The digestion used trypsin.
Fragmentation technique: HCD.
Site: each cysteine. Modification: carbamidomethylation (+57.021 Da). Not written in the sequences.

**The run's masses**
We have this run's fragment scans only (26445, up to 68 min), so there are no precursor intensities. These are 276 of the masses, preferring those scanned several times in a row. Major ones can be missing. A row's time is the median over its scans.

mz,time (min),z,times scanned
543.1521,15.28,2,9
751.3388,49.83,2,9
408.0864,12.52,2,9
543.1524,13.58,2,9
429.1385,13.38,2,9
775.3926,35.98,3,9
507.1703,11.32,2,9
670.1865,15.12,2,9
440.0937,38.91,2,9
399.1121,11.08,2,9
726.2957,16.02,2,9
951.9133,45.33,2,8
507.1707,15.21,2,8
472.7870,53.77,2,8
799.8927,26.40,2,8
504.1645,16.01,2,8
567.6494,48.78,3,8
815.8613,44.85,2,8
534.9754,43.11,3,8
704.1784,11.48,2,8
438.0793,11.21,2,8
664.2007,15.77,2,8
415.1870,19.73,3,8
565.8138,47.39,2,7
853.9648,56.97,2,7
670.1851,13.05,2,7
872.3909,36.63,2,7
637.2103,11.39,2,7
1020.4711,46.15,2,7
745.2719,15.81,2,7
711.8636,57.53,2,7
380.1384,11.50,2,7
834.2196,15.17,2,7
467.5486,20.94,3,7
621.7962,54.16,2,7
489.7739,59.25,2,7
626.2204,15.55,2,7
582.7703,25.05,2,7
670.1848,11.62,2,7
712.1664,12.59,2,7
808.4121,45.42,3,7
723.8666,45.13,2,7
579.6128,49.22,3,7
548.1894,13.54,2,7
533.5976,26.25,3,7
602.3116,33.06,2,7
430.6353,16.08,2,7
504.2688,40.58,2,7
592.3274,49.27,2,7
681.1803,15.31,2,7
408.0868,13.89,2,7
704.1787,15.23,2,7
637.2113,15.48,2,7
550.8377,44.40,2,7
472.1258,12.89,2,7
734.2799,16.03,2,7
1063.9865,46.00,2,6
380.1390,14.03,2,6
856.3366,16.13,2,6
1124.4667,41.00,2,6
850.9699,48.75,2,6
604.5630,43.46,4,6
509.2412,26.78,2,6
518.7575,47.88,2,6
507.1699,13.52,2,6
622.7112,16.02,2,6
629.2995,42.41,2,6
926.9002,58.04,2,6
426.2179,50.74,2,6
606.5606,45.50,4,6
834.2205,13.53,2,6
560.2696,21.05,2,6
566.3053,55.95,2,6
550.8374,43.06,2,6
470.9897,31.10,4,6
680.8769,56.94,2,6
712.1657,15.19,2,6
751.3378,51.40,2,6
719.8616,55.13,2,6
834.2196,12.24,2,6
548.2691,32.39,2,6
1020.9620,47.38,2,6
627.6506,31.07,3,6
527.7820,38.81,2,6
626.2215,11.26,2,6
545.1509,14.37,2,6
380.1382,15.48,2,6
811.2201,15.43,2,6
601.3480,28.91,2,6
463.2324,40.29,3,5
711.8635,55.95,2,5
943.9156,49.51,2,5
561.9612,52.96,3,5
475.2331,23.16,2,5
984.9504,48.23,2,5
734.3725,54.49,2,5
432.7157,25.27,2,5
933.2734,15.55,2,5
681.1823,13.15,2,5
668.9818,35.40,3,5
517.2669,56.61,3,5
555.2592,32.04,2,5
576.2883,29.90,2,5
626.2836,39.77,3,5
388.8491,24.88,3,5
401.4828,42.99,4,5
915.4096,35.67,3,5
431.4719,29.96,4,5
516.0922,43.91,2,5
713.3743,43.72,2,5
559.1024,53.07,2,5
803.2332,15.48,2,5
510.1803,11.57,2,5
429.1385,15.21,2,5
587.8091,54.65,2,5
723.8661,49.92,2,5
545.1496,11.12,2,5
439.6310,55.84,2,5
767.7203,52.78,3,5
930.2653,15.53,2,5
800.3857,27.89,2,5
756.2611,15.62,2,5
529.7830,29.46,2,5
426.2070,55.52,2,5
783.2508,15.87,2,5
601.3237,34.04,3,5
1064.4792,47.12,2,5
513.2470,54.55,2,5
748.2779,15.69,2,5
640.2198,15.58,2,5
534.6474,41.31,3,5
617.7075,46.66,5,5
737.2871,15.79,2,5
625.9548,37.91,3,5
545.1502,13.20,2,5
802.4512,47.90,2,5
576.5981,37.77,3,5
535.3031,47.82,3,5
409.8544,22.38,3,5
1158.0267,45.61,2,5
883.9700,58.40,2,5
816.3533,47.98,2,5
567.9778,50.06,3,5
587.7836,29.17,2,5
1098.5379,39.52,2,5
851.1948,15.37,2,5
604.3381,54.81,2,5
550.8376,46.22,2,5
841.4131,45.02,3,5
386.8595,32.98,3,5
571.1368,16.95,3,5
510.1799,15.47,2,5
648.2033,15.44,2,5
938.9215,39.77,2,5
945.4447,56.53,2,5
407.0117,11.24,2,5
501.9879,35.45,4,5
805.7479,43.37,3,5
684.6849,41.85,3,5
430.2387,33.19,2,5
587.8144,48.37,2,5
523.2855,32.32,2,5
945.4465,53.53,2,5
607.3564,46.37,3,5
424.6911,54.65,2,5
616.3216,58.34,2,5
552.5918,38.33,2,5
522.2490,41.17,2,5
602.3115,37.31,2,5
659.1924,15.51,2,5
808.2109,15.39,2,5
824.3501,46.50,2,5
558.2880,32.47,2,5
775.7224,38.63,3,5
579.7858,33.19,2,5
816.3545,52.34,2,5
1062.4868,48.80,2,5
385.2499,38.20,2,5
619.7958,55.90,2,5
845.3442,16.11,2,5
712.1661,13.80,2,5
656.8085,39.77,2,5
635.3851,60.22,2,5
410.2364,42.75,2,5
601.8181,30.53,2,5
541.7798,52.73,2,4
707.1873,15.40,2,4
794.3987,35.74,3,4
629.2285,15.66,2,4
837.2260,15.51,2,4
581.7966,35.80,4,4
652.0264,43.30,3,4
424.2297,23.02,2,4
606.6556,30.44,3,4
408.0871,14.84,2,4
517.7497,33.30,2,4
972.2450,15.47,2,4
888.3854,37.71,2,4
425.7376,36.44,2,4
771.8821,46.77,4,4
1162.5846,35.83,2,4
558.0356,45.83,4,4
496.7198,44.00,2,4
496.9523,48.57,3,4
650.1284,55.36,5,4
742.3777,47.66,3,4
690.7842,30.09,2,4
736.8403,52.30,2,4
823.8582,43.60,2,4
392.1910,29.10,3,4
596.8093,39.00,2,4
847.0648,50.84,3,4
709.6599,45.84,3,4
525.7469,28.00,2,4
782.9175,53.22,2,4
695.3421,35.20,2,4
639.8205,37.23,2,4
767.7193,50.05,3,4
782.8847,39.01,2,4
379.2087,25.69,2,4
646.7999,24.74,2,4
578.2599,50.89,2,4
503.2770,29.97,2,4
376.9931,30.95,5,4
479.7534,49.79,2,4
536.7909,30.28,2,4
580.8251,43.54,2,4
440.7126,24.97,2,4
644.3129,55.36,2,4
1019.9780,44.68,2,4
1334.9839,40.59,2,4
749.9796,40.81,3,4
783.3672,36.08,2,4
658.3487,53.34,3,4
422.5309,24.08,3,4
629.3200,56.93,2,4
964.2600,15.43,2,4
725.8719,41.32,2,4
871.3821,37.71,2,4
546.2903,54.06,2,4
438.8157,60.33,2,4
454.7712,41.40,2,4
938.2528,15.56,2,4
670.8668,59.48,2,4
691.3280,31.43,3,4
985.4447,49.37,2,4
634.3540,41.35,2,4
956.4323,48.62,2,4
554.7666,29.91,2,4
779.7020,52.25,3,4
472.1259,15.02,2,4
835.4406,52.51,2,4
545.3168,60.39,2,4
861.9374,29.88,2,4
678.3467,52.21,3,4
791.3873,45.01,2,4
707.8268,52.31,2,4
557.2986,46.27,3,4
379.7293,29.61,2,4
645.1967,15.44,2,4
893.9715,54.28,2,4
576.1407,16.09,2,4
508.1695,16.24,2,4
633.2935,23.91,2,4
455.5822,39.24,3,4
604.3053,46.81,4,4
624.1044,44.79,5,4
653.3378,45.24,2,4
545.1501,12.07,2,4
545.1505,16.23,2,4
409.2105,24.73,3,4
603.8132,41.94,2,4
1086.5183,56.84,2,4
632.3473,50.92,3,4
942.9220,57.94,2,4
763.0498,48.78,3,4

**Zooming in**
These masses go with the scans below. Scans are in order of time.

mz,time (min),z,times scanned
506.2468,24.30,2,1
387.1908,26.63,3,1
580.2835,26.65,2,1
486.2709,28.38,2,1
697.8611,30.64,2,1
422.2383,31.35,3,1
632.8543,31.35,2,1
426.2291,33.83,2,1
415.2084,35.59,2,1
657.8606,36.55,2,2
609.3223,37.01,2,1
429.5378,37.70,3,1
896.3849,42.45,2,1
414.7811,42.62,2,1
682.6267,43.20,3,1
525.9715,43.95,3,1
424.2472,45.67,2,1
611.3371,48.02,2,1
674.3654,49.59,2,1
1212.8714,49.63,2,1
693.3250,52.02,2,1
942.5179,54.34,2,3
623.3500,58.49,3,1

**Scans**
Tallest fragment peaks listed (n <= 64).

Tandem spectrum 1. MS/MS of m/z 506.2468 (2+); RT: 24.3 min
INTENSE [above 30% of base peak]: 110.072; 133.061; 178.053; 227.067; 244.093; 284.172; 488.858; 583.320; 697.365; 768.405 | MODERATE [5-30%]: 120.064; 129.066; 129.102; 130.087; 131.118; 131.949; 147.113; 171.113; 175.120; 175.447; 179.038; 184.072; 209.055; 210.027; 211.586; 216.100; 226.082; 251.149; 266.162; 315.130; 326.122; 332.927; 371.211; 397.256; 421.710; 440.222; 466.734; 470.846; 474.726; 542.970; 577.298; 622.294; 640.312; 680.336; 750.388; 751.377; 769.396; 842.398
Candidates, best first:
* DQANGELHK	0.99
Interpreted peaks: 147.113 y1 | 284.172 y2 | 397.256 y3 | 583.320 y5 | 697.365 y6 | 768.405 y7 | 244.093 b2 | 315.130 b3 | 129.102 y1-H2O | 130.087 y1-NH3 | 266.162 y2-H2O | 680.336 y6-NH3 | 750.388 y7-H2O | 751.377 y7-NH3 | 440.222 y8-NH3(2+) | 226.082 b2-H2O | 227.067 b2-NH3 | 216.100 a2 | 251.149 int. LH | 110.072 imm. H

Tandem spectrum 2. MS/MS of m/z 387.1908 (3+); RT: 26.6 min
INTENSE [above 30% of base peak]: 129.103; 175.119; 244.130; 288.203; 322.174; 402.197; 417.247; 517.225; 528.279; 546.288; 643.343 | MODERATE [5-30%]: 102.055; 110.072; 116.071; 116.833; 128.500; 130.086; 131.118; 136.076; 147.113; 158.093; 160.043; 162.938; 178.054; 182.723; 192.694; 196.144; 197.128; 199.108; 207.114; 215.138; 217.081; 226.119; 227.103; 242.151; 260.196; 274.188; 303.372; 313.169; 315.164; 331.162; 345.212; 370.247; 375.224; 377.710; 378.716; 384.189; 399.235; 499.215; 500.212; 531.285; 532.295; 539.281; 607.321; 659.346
Candidates, best first:
* KDSADPEEIR	0.99
Interpreted peaks: 175.119 y1 | 288.203 y2 | 417.247 y3 | 546.288 y4 | 643.343 y5 | 322.174 y5(2+) | 244.130 b2 | 331.162 b3 | 402.197 b4 | 517.225 b5 | 158.093 y1-NH3 | 399.235 y3-H2O | 528.279 y4-H2O | 313.169 y5-H2O(2+) | 226.119 b2-H2O | 227.103 b2-NH3 | 384.189 b4-H2O | 499.215 b5-H2O | 102.055 imm. E

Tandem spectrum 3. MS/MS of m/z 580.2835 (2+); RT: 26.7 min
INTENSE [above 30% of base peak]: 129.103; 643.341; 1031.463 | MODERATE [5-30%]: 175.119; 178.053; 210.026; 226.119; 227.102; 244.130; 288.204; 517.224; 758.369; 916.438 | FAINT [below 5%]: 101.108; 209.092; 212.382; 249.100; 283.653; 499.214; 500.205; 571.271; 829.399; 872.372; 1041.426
Same neutral mass as scan 2, at another charge and at about the same time. Shared peaks include scan 2's b2, b5, y1, y2 and y5.
Candidates, best first:
* KDSADPEEIR	0.99
Interpreted peaks: 175.119 y1 | 288.204 y2 | 643.341 y5 | 758.369 y6 | 829.399 y7 | 916.438 y8 | 1031.463 y9 | 244.130 b2 | 517.224 b5 | 872.372 b8 | 226.119 b2-H2O | 227.102 b2-NH3 | 499.214 b5-H2O | 500.205 b5-NH3 | 101.108 a1

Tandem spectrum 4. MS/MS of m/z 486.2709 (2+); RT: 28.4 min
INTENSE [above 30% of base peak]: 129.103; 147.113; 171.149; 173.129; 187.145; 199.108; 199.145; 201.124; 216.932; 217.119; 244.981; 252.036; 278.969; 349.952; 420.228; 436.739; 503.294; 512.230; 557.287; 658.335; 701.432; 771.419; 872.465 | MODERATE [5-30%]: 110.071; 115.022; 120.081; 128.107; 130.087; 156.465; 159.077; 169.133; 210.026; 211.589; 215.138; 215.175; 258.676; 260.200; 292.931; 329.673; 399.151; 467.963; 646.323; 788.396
Candidates, best first:
* VTITHCIK	0.99
Interpreted peaks: 147.113 y1 | 260.200 y2 | 420.228 y3 | 557.287 y4 | 658.335 y5 | 329.673 y5(2+) | 771.419 y6 | 872.465 y7 | 436.739 y7(2+) | 201.124 b2 | 129.103 y1-H2O | 130.087 y1-NH3 | 173.129 a2 | 512.230 int. ITHC | 110.071 imm. H

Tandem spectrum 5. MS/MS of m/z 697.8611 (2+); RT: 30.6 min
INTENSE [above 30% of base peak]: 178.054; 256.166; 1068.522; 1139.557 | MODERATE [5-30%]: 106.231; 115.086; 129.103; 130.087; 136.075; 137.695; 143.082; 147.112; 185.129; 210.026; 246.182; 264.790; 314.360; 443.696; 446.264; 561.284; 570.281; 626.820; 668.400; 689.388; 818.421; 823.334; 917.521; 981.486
Candidates, best first:
* AAIASYEKDEAVK	0.99
Interpreted peaks: 147.112 y1 | 246.182 y2 | 446.264 y4 | 561.284 y5 | 689.388 y6 | 818.421 y7 | 981.486 y8 | 1068.522 y9 | 1139.557 y10 | 570.281 y10(2+) | 626.820 y11(2+) | 143.082 b2 | 256.166 b3 | 129.103 y1-H2O | 130.087 y1-NH3 | 115.086 a2 | 185.129 int. AI | 136.075 imm. Y

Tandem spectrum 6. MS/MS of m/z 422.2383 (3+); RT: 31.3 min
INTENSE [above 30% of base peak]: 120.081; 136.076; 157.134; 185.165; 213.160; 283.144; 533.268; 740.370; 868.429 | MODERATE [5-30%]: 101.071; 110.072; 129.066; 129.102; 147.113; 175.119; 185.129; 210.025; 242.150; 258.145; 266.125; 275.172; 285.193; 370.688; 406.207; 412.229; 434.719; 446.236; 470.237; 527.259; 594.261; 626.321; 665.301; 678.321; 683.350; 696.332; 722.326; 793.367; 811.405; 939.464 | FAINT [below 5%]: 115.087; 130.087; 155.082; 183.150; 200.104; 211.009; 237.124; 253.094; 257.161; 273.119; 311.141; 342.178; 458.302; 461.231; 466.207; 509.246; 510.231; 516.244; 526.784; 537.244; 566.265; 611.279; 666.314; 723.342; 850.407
Candidates, best first:
* IVLAGAGGVDHQK	0.99
Interpreted peaks: 147.113 y1 | 275.172 y2 | 412.229 y3 | 527.259 y4 | 626.321 y5 | 683.350 y6 | 342.178 y6(2+) | 740.370 y7 | 370.688 y7(2+) | 811.405 y8 | 406.207 y8(2+) | 868.429 y9 | 434.719 y9(2+) | 939.464 y10 | 470.237 y10(2+) | 526.784 y11(2+) | 213.160 b2 | 129.102 y1-H2O | 130.087 y1-NH3 | 257.161 y2-H2O | 258.145 y2-NH3 | 509.246 y4-H2O | 510.231 y4-NH3 | 723.342 y7-NH3 | 461.231 y10-H2O(2+) | 185.165 a2 | 129.066 int. AG | 157.134 int. LA-CO | 185.129 int. LA | 200.104 int. AGA | 242.150 int. LAG | 253.094 int. DH | 266.125 int. HQ | 101.071 imm. Q | 110.072 imm. H

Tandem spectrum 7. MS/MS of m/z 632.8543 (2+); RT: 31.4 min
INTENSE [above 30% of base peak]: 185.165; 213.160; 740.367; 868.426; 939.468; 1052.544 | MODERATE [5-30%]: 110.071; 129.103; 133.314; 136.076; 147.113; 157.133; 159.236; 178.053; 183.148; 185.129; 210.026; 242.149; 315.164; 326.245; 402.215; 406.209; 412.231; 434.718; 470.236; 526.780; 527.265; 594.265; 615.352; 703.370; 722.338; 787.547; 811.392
Same neutral mass as scan 6, in a different charge state and at about the same time. The peaks in common include scan 6's y4, y7, y8(2+), y9, y9(2+), y10, y10(2+) and y11(2+).
Candidates, best first:
* IVLAGAGGVDHQK	0.99
Interpreted peaks: 147.113 y1 | 412.231 y3 | 527.265 y4 | 740.367 y7 | 406.209 y8(2+) | 868.426 y9 | 434.718 y9(2+) | 939.468 y10 | 470.236 y10(2+) | 1052.544 y11 | 526.780 y11(2+) | 213.160 b2 | 326.245 b3 | 129.103 y1-H2O | 185.165 a2 | 157.133 int. LA-CO | 185.129 int. LA | 242.149 int. LAG | 110.071 imm. H

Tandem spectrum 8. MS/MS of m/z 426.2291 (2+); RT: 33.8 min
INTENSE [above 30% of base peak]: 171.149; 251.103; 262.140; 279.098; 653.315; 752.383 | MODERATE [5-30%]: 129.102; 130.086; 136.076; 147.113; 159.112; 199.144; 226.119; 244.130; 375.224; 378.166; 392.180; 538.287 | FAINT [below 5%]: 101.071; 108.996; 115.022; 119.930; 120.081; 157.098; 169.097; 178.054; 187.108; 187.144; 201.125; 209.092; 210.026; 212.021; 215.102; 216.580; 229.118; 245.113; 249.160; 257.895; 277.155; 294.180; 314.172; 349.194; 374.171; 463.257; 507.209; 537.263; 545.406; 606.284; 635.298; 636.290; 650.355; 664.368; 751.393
Candidates, best first:
* VVDYIDK	0.99
Interpreted peaks: 147.113 y1 | 262.140 y2 | 375.224 y3 | 538.287 y4 | 653.315 y5 | 752.383 y6 | 199.144 b2 | 314.172 b3 | 129.102 y1-H2O | 130.086 y1-NH3 | 244.130 y2-H2O | 245.113 y2-NH3 | 635.298 y5-H2O | 636.290 y5-NH3 | 171.149 a2 | 187.108 int. VD-CO | 201.125 int. ID-CO | 215.102 int. VD | 229.118 int. ID | 249.160 int. YI-CO | 251.103 int. DY-CO | 277.155 int. YI | 279.098 int. DY | 378.166 int. VDY | 392.180 int. DYI | 507.209 int. DYID | 136.076 imm. Y

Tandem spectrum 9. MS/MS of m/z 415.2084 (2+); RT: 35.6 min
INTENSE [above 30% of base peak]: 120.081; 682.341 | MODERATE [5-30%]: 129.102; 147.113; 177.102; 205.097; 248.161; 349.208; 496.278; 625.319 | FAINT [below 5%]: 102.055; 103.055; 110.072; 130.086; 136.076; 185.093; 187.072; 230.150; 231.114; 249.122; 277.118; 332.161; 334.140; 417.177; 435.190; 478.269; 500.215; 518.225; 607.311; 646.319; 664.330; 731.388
Candidates, best first:
* FGEFTTK	0.99
Interpreted peaks: 147.113 y1 | 248.161 y2 | 349.208 y3 | 496.278 y4 | 625.319 y5 | 682.341 y6 | 205.097 b2 | 334.140 b3 | 129.102 y1-H2O | 130.086 y1-NH3 | 230.150 y2-H2O | 478.269 y4-H2O | 607.311 y5-H2O | 664.330 y6-H2O | 177.102 a2 | 187.072 int. GE | 231.114 int. FT-H2O | 249.122 int. FT | 277.118 int. EF | 435.190 int. GEFT | 102.055 imm. E | 120.081 imm. F

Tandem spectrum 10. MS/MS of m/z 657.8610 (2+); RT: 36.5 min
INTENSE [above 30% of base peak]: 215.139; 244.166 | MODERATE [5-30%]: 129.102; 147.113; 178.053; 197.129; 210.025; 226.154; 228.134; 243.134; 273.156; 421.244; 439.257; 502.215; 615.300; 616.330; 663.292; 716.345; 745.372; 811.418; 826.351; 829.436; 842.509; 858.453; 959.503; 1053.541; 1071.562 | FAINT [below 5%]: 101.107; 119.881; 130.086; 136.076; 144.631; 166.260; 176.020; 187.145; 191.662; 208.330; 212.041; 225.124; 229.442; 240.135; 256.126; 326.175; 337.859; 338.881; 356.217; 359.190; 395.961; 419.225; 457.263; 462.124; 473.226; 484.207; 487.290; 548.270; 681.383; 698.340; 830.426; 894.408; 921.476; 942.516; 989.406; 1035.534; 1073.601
Candidates, best first:
* ELLTLEEKDPK	0.99
Interpreted peaks: 147.113 y1 | 244.166 y2 | 359.190 y3 | 487.290 y4 | 616.330 y5 | 745.372 y6 | 858.453 y7 | 959.503 y8 | 243.134 b2 | 356.217 b3 | 457.263 b4 | 1071.562 b9 | 129.102 y1-H2O | 130.086 y1-NH3 | 226.154 y2-H2O | 225.124 b2-H2O | 439.257 b4-H2O | 681.383 b6-H2O | 1053.541 b9-H2O | 215.139 a2 | 473.226 int. TLEE | 502.215 int. EEKD | 101.107 imm. K

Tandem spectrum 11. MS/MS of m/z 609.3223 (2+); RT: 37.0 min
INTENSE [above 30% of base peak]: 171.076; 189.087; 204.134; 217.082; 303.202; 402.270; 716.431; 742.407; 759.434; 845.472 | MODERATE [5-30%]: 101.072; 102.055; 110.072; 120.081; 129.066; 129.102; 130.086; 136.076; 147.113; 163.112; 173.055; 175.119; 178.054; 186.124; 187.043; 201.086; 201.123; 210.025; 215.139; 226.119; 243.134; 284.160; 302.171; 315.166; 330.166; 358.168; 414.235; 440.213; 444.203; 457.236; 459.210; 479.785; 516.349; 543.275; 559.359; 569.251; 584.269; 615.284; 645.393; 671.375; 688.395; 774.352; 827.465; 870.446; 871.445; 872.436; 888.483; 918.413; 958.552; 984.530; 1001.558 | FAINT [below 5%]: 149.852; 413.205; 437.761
Candidates, best first:
* TDLEAER[+0.9840]VVGK	0.90
Interpreted peaks: 147.113 y1 | 204.134 y2 | 303.202 y3 | 402.270 y4 | 559.359 y5 | 688.395 y6 | 759.434 y7 | 888.483 y8 | 1001.558 y9 | 217.082 b2 | 330.166 b3 | 459.210 b4 | 129.102 y1-H2O | 130.086 y1-NH3 | 186.124 y2-H2O | 671.375 y6-NH3 | 742.407 y7-NH3 | 871.445 y8-NH3 | 984.530 y9-NH3 | 189.087 a2 | 302.171 a3 | 201.086 int. EA | 215.139 int. LE-CO | 243.134 int. LE | 102.055 imm. E

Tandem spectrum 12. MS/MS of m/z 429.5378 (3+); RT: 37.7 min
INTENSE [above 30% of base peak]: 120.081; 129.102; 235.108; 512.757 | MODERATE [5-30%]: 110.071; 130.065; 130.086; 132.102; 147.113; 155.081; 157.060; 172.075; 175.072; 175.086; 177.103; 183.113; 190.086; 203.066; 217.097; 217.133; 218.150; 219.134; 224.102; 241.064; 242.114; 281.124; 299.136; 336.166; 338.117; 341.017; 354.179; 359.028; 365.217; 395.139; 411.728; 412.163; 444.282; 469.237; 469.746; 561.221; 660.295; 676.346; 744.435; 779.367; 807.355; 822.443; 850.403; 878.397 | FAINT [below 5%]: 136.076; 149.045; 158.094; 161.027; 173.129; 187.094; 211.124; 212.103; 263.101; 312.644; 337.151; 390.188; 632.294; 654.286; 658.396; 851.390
Candidates, best first:
* DFSDSDRVFAK	0.99
Interpreted peaks: 147.113 y1 | 218.150 y2 | 365.217 y3 | 183.113 y3(2+) | 822.443 y7 | 411.728 y7(2+) | 469.237 y8(2+) | 512.757 y9(2+) | 263.101 b2 | 412.163 b7(2+) | 129.102 y1-H2O | 130.086 y1-NH3 | 235.108 a2 | 175.072 int. SD-CO | 203.066 int. SD | 120.081 imm. F

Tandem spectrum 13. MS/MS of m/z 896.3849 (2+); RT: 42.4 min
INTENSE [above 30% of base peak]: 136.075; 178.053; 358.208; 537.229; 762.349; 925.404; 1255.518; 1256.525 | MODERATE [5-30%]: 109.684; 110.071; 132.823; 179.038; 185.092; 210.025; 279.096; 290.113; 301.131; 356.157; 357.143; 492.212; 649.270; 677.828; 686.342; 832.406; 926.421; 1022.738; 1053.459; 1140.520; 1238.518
Candidates, best first:
* HYGYQLYQSDPSGNY	0.99
Interpreted peaks: 537.229 y5 | 301.131 b2 | 649.270 b5 | 762.349 b6 | 925.404 b7 | 1053.459 b8 | 1140.520 b9 | 1255.518 b10 | 279.096 y2-NH3 | 1238.518 b10-NH3 | 185.092 int. PS | 356.157 int. PSGN | 110.071 imm. H | 136.075 imm. Y | 1256.525 b10 isotope

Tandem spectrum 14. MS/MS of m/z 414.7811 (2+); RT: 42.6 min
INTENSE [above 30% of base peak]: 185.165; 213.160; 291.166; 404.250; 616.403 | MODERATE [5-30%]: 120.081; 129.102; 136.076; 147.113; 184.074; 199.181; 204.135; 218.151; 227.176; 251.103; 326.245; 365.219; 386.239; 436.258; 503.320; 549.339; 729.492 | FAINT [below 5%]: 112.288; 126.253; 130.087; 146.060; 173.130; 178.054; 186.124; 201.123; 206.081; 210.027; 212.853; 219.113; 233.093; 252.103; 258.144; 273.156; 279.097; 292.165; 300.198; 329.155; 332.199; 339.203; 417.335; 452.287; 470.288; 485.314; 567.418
Candidates, best first:
* VILVLSGK	0.50
* VLLVLSGK	0.50
Interpreted peaks for the first candidate: 147.113 y1 | 204.135 y2 | 291.166 y3 | 404.250 y4 | 503.320 y5 | 616.403 y6 | 729.492 y7 | 213.160 b2 | 326.245 b3 | 129.102 y1-H2O | 130.087 y1-NH3 | 186.124 y2-H2O | 273.156 y3-H2O | 386.239 y4-H2O | 485.314 y5-H2O | 185.165 a2 | 173.130 int. LS-CO | 199.181 int. IL-CO | 201.123 int. LS | 227.176 int. IL | 258.144 int. LSG

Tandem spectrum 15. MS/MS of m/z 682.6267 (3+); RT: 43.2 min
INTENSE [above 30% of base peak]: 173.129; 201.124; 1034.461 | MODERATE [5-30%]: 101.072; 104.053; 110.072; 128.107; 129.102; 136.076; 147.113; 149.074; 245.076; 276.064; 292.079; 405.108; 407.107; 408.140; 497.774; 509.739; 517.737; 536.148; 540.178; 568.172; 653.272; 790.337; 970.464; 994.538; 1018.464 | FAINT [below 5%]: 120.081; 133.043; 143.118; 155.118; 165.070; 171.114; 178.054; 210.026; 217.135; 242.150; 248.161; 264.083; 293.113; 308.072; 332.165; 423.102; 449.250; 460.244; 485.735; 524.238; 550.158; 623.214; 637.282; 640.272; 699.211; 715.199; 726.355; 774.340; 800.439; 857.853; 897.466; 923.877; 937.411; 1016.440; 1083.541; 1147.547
Candidates, best first:
* TVMCDEYIPFHEEM[+15.9949]TK	0.99
Interpreted peaks: 147.113 y1 | 248.161 y2 | 524.238 y4 | 653.272 y5 | 790.337 y6 | 937.411 y7 | 1034.461 y8 | 517.737 y8(2+) | 1147.547 y9 | 857.853 y13(2+) | 201.124 b2 | 332.165 b3 | 129.102 y1-H2O | 460.244 y4-CH4SO | 970.464 y8-CH4SO | 1016.440 y8-H2O | 485.735 y8-CH4SO(2+) | 1083.541 y9-CH4SO | 173.129 a2 | 245.076 int. DE | 264.083 int. MC-CO | 276.064 int. CD | 292.079 int. MC | 293.113 int. EY | 405.108 int. CDE | 407.107 int. MCD | 408.140 int. DEY | 536.148 int. MCDE | 568.172 int. CDEY | 640.272 int. PFHEE | 104.053 imm. M | 110.072 imm. H | 120.081 imm. F | 133.043 imm. C(cam) | 136.076 imm. Y

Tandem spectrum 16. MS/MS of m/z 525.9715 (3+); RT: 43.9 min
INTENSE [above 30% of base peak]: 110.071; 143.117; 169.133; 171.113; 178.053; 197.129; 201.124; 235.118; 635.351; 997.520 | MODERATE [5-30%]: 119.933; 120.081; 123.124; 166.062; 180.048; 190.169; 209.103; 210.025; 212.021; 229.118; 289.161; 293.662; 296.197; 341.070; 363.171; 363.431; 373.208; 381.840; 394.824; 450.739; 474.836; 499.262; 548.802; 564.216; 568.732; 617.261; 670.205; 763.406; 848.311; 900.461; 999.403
Candidates, best first:
* GLLPVVPHQPYTVR	0.90
Interpreted peaks: 635.351 y5 | 763.406 y6 | 900.461 y7 | 450.739 y7(2+) | 997.520 y8 | 499.262 y8(2+) | 548.802 y9(2+) | 171.113 b2 | 373.208 y6-H2O(2+) | 143.117 a2 | 296.197 int. PVV | 110.071 imm. H

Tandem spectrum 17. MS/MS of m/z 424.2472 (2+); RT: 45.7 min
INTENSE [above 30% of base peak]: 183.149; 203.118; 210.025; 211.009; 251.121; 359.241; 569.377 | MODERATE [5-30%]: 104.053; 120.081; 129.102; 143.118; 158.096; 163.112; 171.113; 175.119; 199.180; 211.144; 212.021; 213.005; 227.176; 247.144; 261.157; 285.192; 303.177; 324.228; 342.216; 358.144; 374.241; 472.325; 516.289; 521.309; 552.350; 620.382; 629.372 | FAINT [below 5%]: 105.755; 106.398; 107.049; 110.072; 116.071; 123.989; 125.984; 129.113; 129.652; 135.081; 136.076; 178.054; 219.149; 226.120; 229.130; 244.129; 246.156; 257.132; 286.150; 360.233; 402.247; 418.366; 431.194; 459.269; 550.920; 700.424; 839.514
Candidates, best first:
* FMPILAR	0.98
Interpreted peaks: 175.119 y1 | 246.156 y2 | 359.241 y3 | 472.325 y4 | 569.377 y5 | 285.192 y5(2+) | 700.424 y6 | 229.130 y2-NH3 | 342.216 y3-NH3 | 552.350 y5-NH3 | 251.121 a2 | 324.228 int. PIL | 104.053 imm. M | 120.081 imm. F | 129.113 imm. R

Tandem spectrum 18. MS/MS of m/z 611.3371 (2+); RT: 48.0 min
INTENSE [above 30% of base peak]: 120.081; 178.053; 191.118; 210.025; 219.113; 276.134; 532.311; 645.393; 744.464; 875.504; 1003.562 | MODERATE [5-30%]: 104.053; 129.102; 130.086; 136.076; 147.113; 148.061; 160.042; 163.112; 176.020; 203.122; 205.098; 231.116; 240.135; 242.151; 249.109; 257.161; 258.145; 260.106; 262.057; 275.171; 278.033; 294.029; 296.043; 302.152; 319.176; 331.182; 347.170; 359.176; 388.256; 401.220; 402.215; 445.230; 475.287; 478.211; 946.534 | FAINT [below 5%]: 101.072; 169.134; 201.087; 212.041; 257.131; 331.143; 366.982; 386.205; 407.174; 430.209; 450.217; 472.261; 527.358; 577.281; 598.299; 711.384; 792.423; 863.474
Candidates, best first:
* AFGAMVIGSIQK	0.99
Interpreted peaks: 147.113 y1 | 275.171 y2 | 388.256 y3 | 475.287 y4 | 532.311 y5 | 645.393 y6 | 744.464 y7 | 875.504 y8 | 946.534 y9 | 1003.562 y10 | 219.113 b2 | 276.134 b3 | 347.170 b4 | 478.211 b5 | 577.281 b6 | 129.102 y1-H2O | 130.086 y1-NH3 | 257.161 y2-H2O | 258.145 y2-NH3 | 191.118 a2 | 319.176 a4 | 450.217 a5 | 203.122 int. MV-CO | 205.098 int. FG | 231.116 int. MV | 242.151 int. IQ | 260.106 int. GAM | 302.152 int. AMV | 359.176 int. GAMV | 386.205 int. GSIQ | 401.220 int. MVIG | 407.174 int. FGAM | 101.072 imm. Q | 104.053 imm. M | 120.081 imm. F

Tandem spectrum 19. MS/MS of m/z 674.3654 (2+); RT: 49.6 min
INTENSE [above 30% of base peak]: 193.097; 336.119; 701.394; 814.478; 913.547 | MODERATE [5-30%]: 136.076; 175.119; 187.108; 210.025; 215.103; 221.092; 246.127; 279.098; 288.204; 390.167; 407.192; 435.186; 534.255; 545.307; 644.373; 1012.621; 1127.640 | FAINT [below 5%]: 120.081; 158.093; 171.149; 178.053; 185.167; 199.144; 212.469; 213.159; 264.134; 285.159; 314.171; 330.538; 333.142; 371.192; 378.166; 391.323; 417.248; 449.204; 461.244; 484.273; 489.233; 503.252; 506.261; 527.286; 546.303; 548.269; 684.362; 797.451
Candidates, best first:
* GYDVVLGVQEIR	0.99
Interpreted peaks: 175.119 y1 | 288.204 y2 | 417.248 y3 | 545.307 y4 | 644.373 y5 | 701.394 y6 | 814.478 y7 | 913.547 y8 | 1012.621 y9 | 1127.640 y10 | 221.092 b2 | 336.119 b3 | 435.186 b4 | 534.255 b5 | 158.093 y1-NH3 | 684.362 y6-NH3 | 797.451 y7-NH3 | 193.097 a2 | 407.192 a4 | 506.261 a5 | 171.149 int. VV-CO | 185.167 int. VL-CO | 187.108 int. DV-CO | 199.144 int. VV | 213.159 int. VL | 215.103 int. DV | 279.098 int. YD | 314.171 int. DVV | 371.192 int. QEI | 378.166 int. YDV | 136.076 imm. Y

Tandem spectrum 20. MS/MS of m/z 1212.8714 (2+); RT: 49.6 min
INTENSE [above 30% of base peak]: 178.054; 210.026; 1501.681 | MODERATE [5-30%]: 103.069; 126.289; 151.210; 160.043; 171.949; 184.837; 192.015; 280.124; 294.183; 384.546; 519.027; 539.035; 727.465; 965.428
Candidates, best first: none found

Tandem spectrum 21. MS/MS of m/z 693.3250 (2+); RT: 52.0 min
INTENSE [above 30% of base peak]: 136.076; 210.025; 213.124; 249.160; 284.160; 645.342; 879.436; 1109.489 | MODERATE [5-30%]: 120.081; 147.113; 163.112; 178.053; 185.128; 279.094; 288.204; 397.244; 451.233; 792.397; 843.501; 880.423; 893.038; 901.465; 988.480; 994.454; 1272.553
Candidates, best first:
* LYDDSFPMEIR	0.99
Interpreted peaks: 288.204 y2 | 645.342 y5 | 792.397 y6 | 879.436 y7 | 994.454 y8 | 1109.489 y9 | 1272.553 y10 | 249.160 a2 | 279.094 int. YD | 120.081 imm. F | 136.076 imm. Y

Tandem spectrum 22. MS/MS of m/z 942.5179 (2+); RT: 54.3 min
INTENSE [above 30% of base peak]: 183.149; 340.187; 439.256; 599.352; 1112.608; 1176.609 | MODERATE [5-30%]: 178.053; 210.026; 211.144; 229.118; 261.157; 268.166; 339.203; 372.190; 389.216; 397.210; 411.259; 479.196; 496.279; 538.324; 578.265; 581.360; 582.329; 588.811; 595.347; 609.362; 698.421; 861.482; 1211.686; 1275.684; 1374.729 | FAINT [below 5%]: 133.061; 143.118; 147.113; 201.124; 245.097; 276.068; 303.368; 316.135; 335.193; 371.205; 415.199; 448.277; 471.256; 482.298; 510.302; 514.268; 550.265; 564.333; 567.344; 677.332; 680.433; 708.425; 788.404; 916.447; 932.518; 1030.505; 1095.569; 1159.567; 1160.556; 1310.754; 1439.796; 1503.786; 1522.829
Candidates, best first:
* GIPIEVVPM[+15.9949]AYVPIQNK	0.99
Interpreted peaks: 147.113 y1 | 261.157 y2 | 389.216 y3 | 599.352 y5 | 698.421 y6 | 861.482 y7 | 932.518 y8 | 1176.609 y10 | 588.811 y10(2+) | 1275.684 y11 | 1374.729 y12 | 1503.786 y13 | 268.166 b3 | 510.302 b5 | 609.362 b6 | 708.425 b7 | 371.205 y3-H2O | 372.190 y3-NH3 | 582.329 y5-NH3 | 1112.608 y10-CH4SO | 1159.567 y10-NH3 | 1211.686 y11-CH4SO | 1310.754 y12-CH4SO | 1439.796 y13-CH4SO | 143.118 a2 | 482.298 a5 | 680.433 a7 | 183.149 int. IP-CO | 201.124 int. EV-CO | 211.144 int. IP | 229.118 int. EV | 245.097 int. PM[+15.9949] | 316.135 int. PM[+15.9949]A | 339.203 int. PIQ | 340.187 int. PIE | 415.199 int. VPM[+15.9949]A | 439.256 int. PIEV | 479.196 int. PM[+15.9949]AY | 538.324 int. PIEVV | 578.265 int. PM[+15.9949]AYV

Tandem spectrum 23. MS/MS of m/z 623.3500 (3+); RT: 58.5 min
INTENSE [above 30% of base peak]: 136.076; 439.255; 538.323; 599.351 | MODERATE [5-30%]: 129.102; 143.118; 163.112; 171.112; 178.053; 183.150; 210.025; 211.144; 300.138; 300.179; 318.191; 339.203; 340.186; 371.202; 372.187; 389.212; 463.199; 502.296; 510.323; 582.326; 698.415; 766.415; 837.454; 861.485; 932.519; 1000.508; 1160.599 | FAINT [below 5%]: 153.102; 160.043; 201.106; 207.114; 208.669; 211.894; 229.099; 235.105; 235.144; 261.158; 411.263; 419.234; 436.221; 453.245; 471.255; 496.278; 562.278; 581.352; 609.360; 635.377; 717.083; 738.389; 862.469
Compared with scan 22, this peptide measures about 15.99 Da lighter. Shared peaks include that scan's b6, y2, y3, y5, y6, y7 and y8. Moved by the same mass: that scan's y10 to 1160.599.
Candidates, best first:
* GIPIEVVPMAYVPIQNK	0.99
Interpreted peaks: 261.158 y2 | 389.212 y3 | 502.296 y4 | 599.351 y5 | 300.179 y5(2+) | 698.415 y6 | 861.485 y7 | 932.519 y8 | 1160.599 y10 | 171.112 b2 | 609.360 b6 | 129.102 y1-H2O | 371.202 y3-H2O | 372.187 y3-NH3 | 582.326 y5-NH3 | 153.102 b2-H2O | 143.118 a2 | 183.150 int. IP-CO | 201.106 int. PM-CO | 211.144 int. IP | 229.099 int. PM | 300.138 int. PMA | 339.203 int. PIQ | 340.186 int. PIE | 439.255 int. PIEV | 453.245 int. PIQN | 463.199 int. PMAY | 538.323 int. PIEVV | 635.377 int. PIEVVP | 136.076 imm. Y

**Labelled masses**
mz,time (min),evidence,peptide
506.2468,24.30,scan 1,DQANGELHK
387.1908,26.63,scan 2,KDSADPEEIR
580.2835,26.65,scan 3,KDSADPEEIR
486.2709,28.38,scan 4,VTITHCIK
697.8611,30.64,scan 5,AAIASYEKDEAVK
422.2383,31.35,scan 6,IVLAGAGGVDHQK
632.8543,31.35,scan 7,IVLAGAGGVDHQK
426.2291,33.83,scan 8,VVDYIDK
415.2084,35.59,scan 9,FGEFTTK
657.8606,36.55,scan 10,ELLTLEEKDPK
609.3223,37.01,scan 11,TDLEAER[+0.9840]VVGK
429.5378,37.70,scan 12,DFSDSDRVFAK
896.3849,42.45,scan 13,HYGYQLYQSDPSGNY
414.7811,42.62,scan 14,VILVLSGK (I or L uncertain)
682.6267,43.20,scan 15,TVMCDEYIPFHEEM[+15.9949]TK
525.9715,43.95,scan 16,GLLPVVPHQPYTVR
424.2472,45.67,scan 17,FMPILAR
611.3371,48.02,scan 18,AFGAMVIGSIQK
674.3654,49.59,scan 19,GYDVVLGVQEIR
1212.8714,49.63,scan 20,not assigned
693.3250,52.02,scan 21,LYDDSFPMEIR
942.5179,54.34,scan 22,GIPIEVVPM[+15.9949]AYVPIQNK
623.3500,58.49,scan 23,GIPIEVVPMAYVPIQNK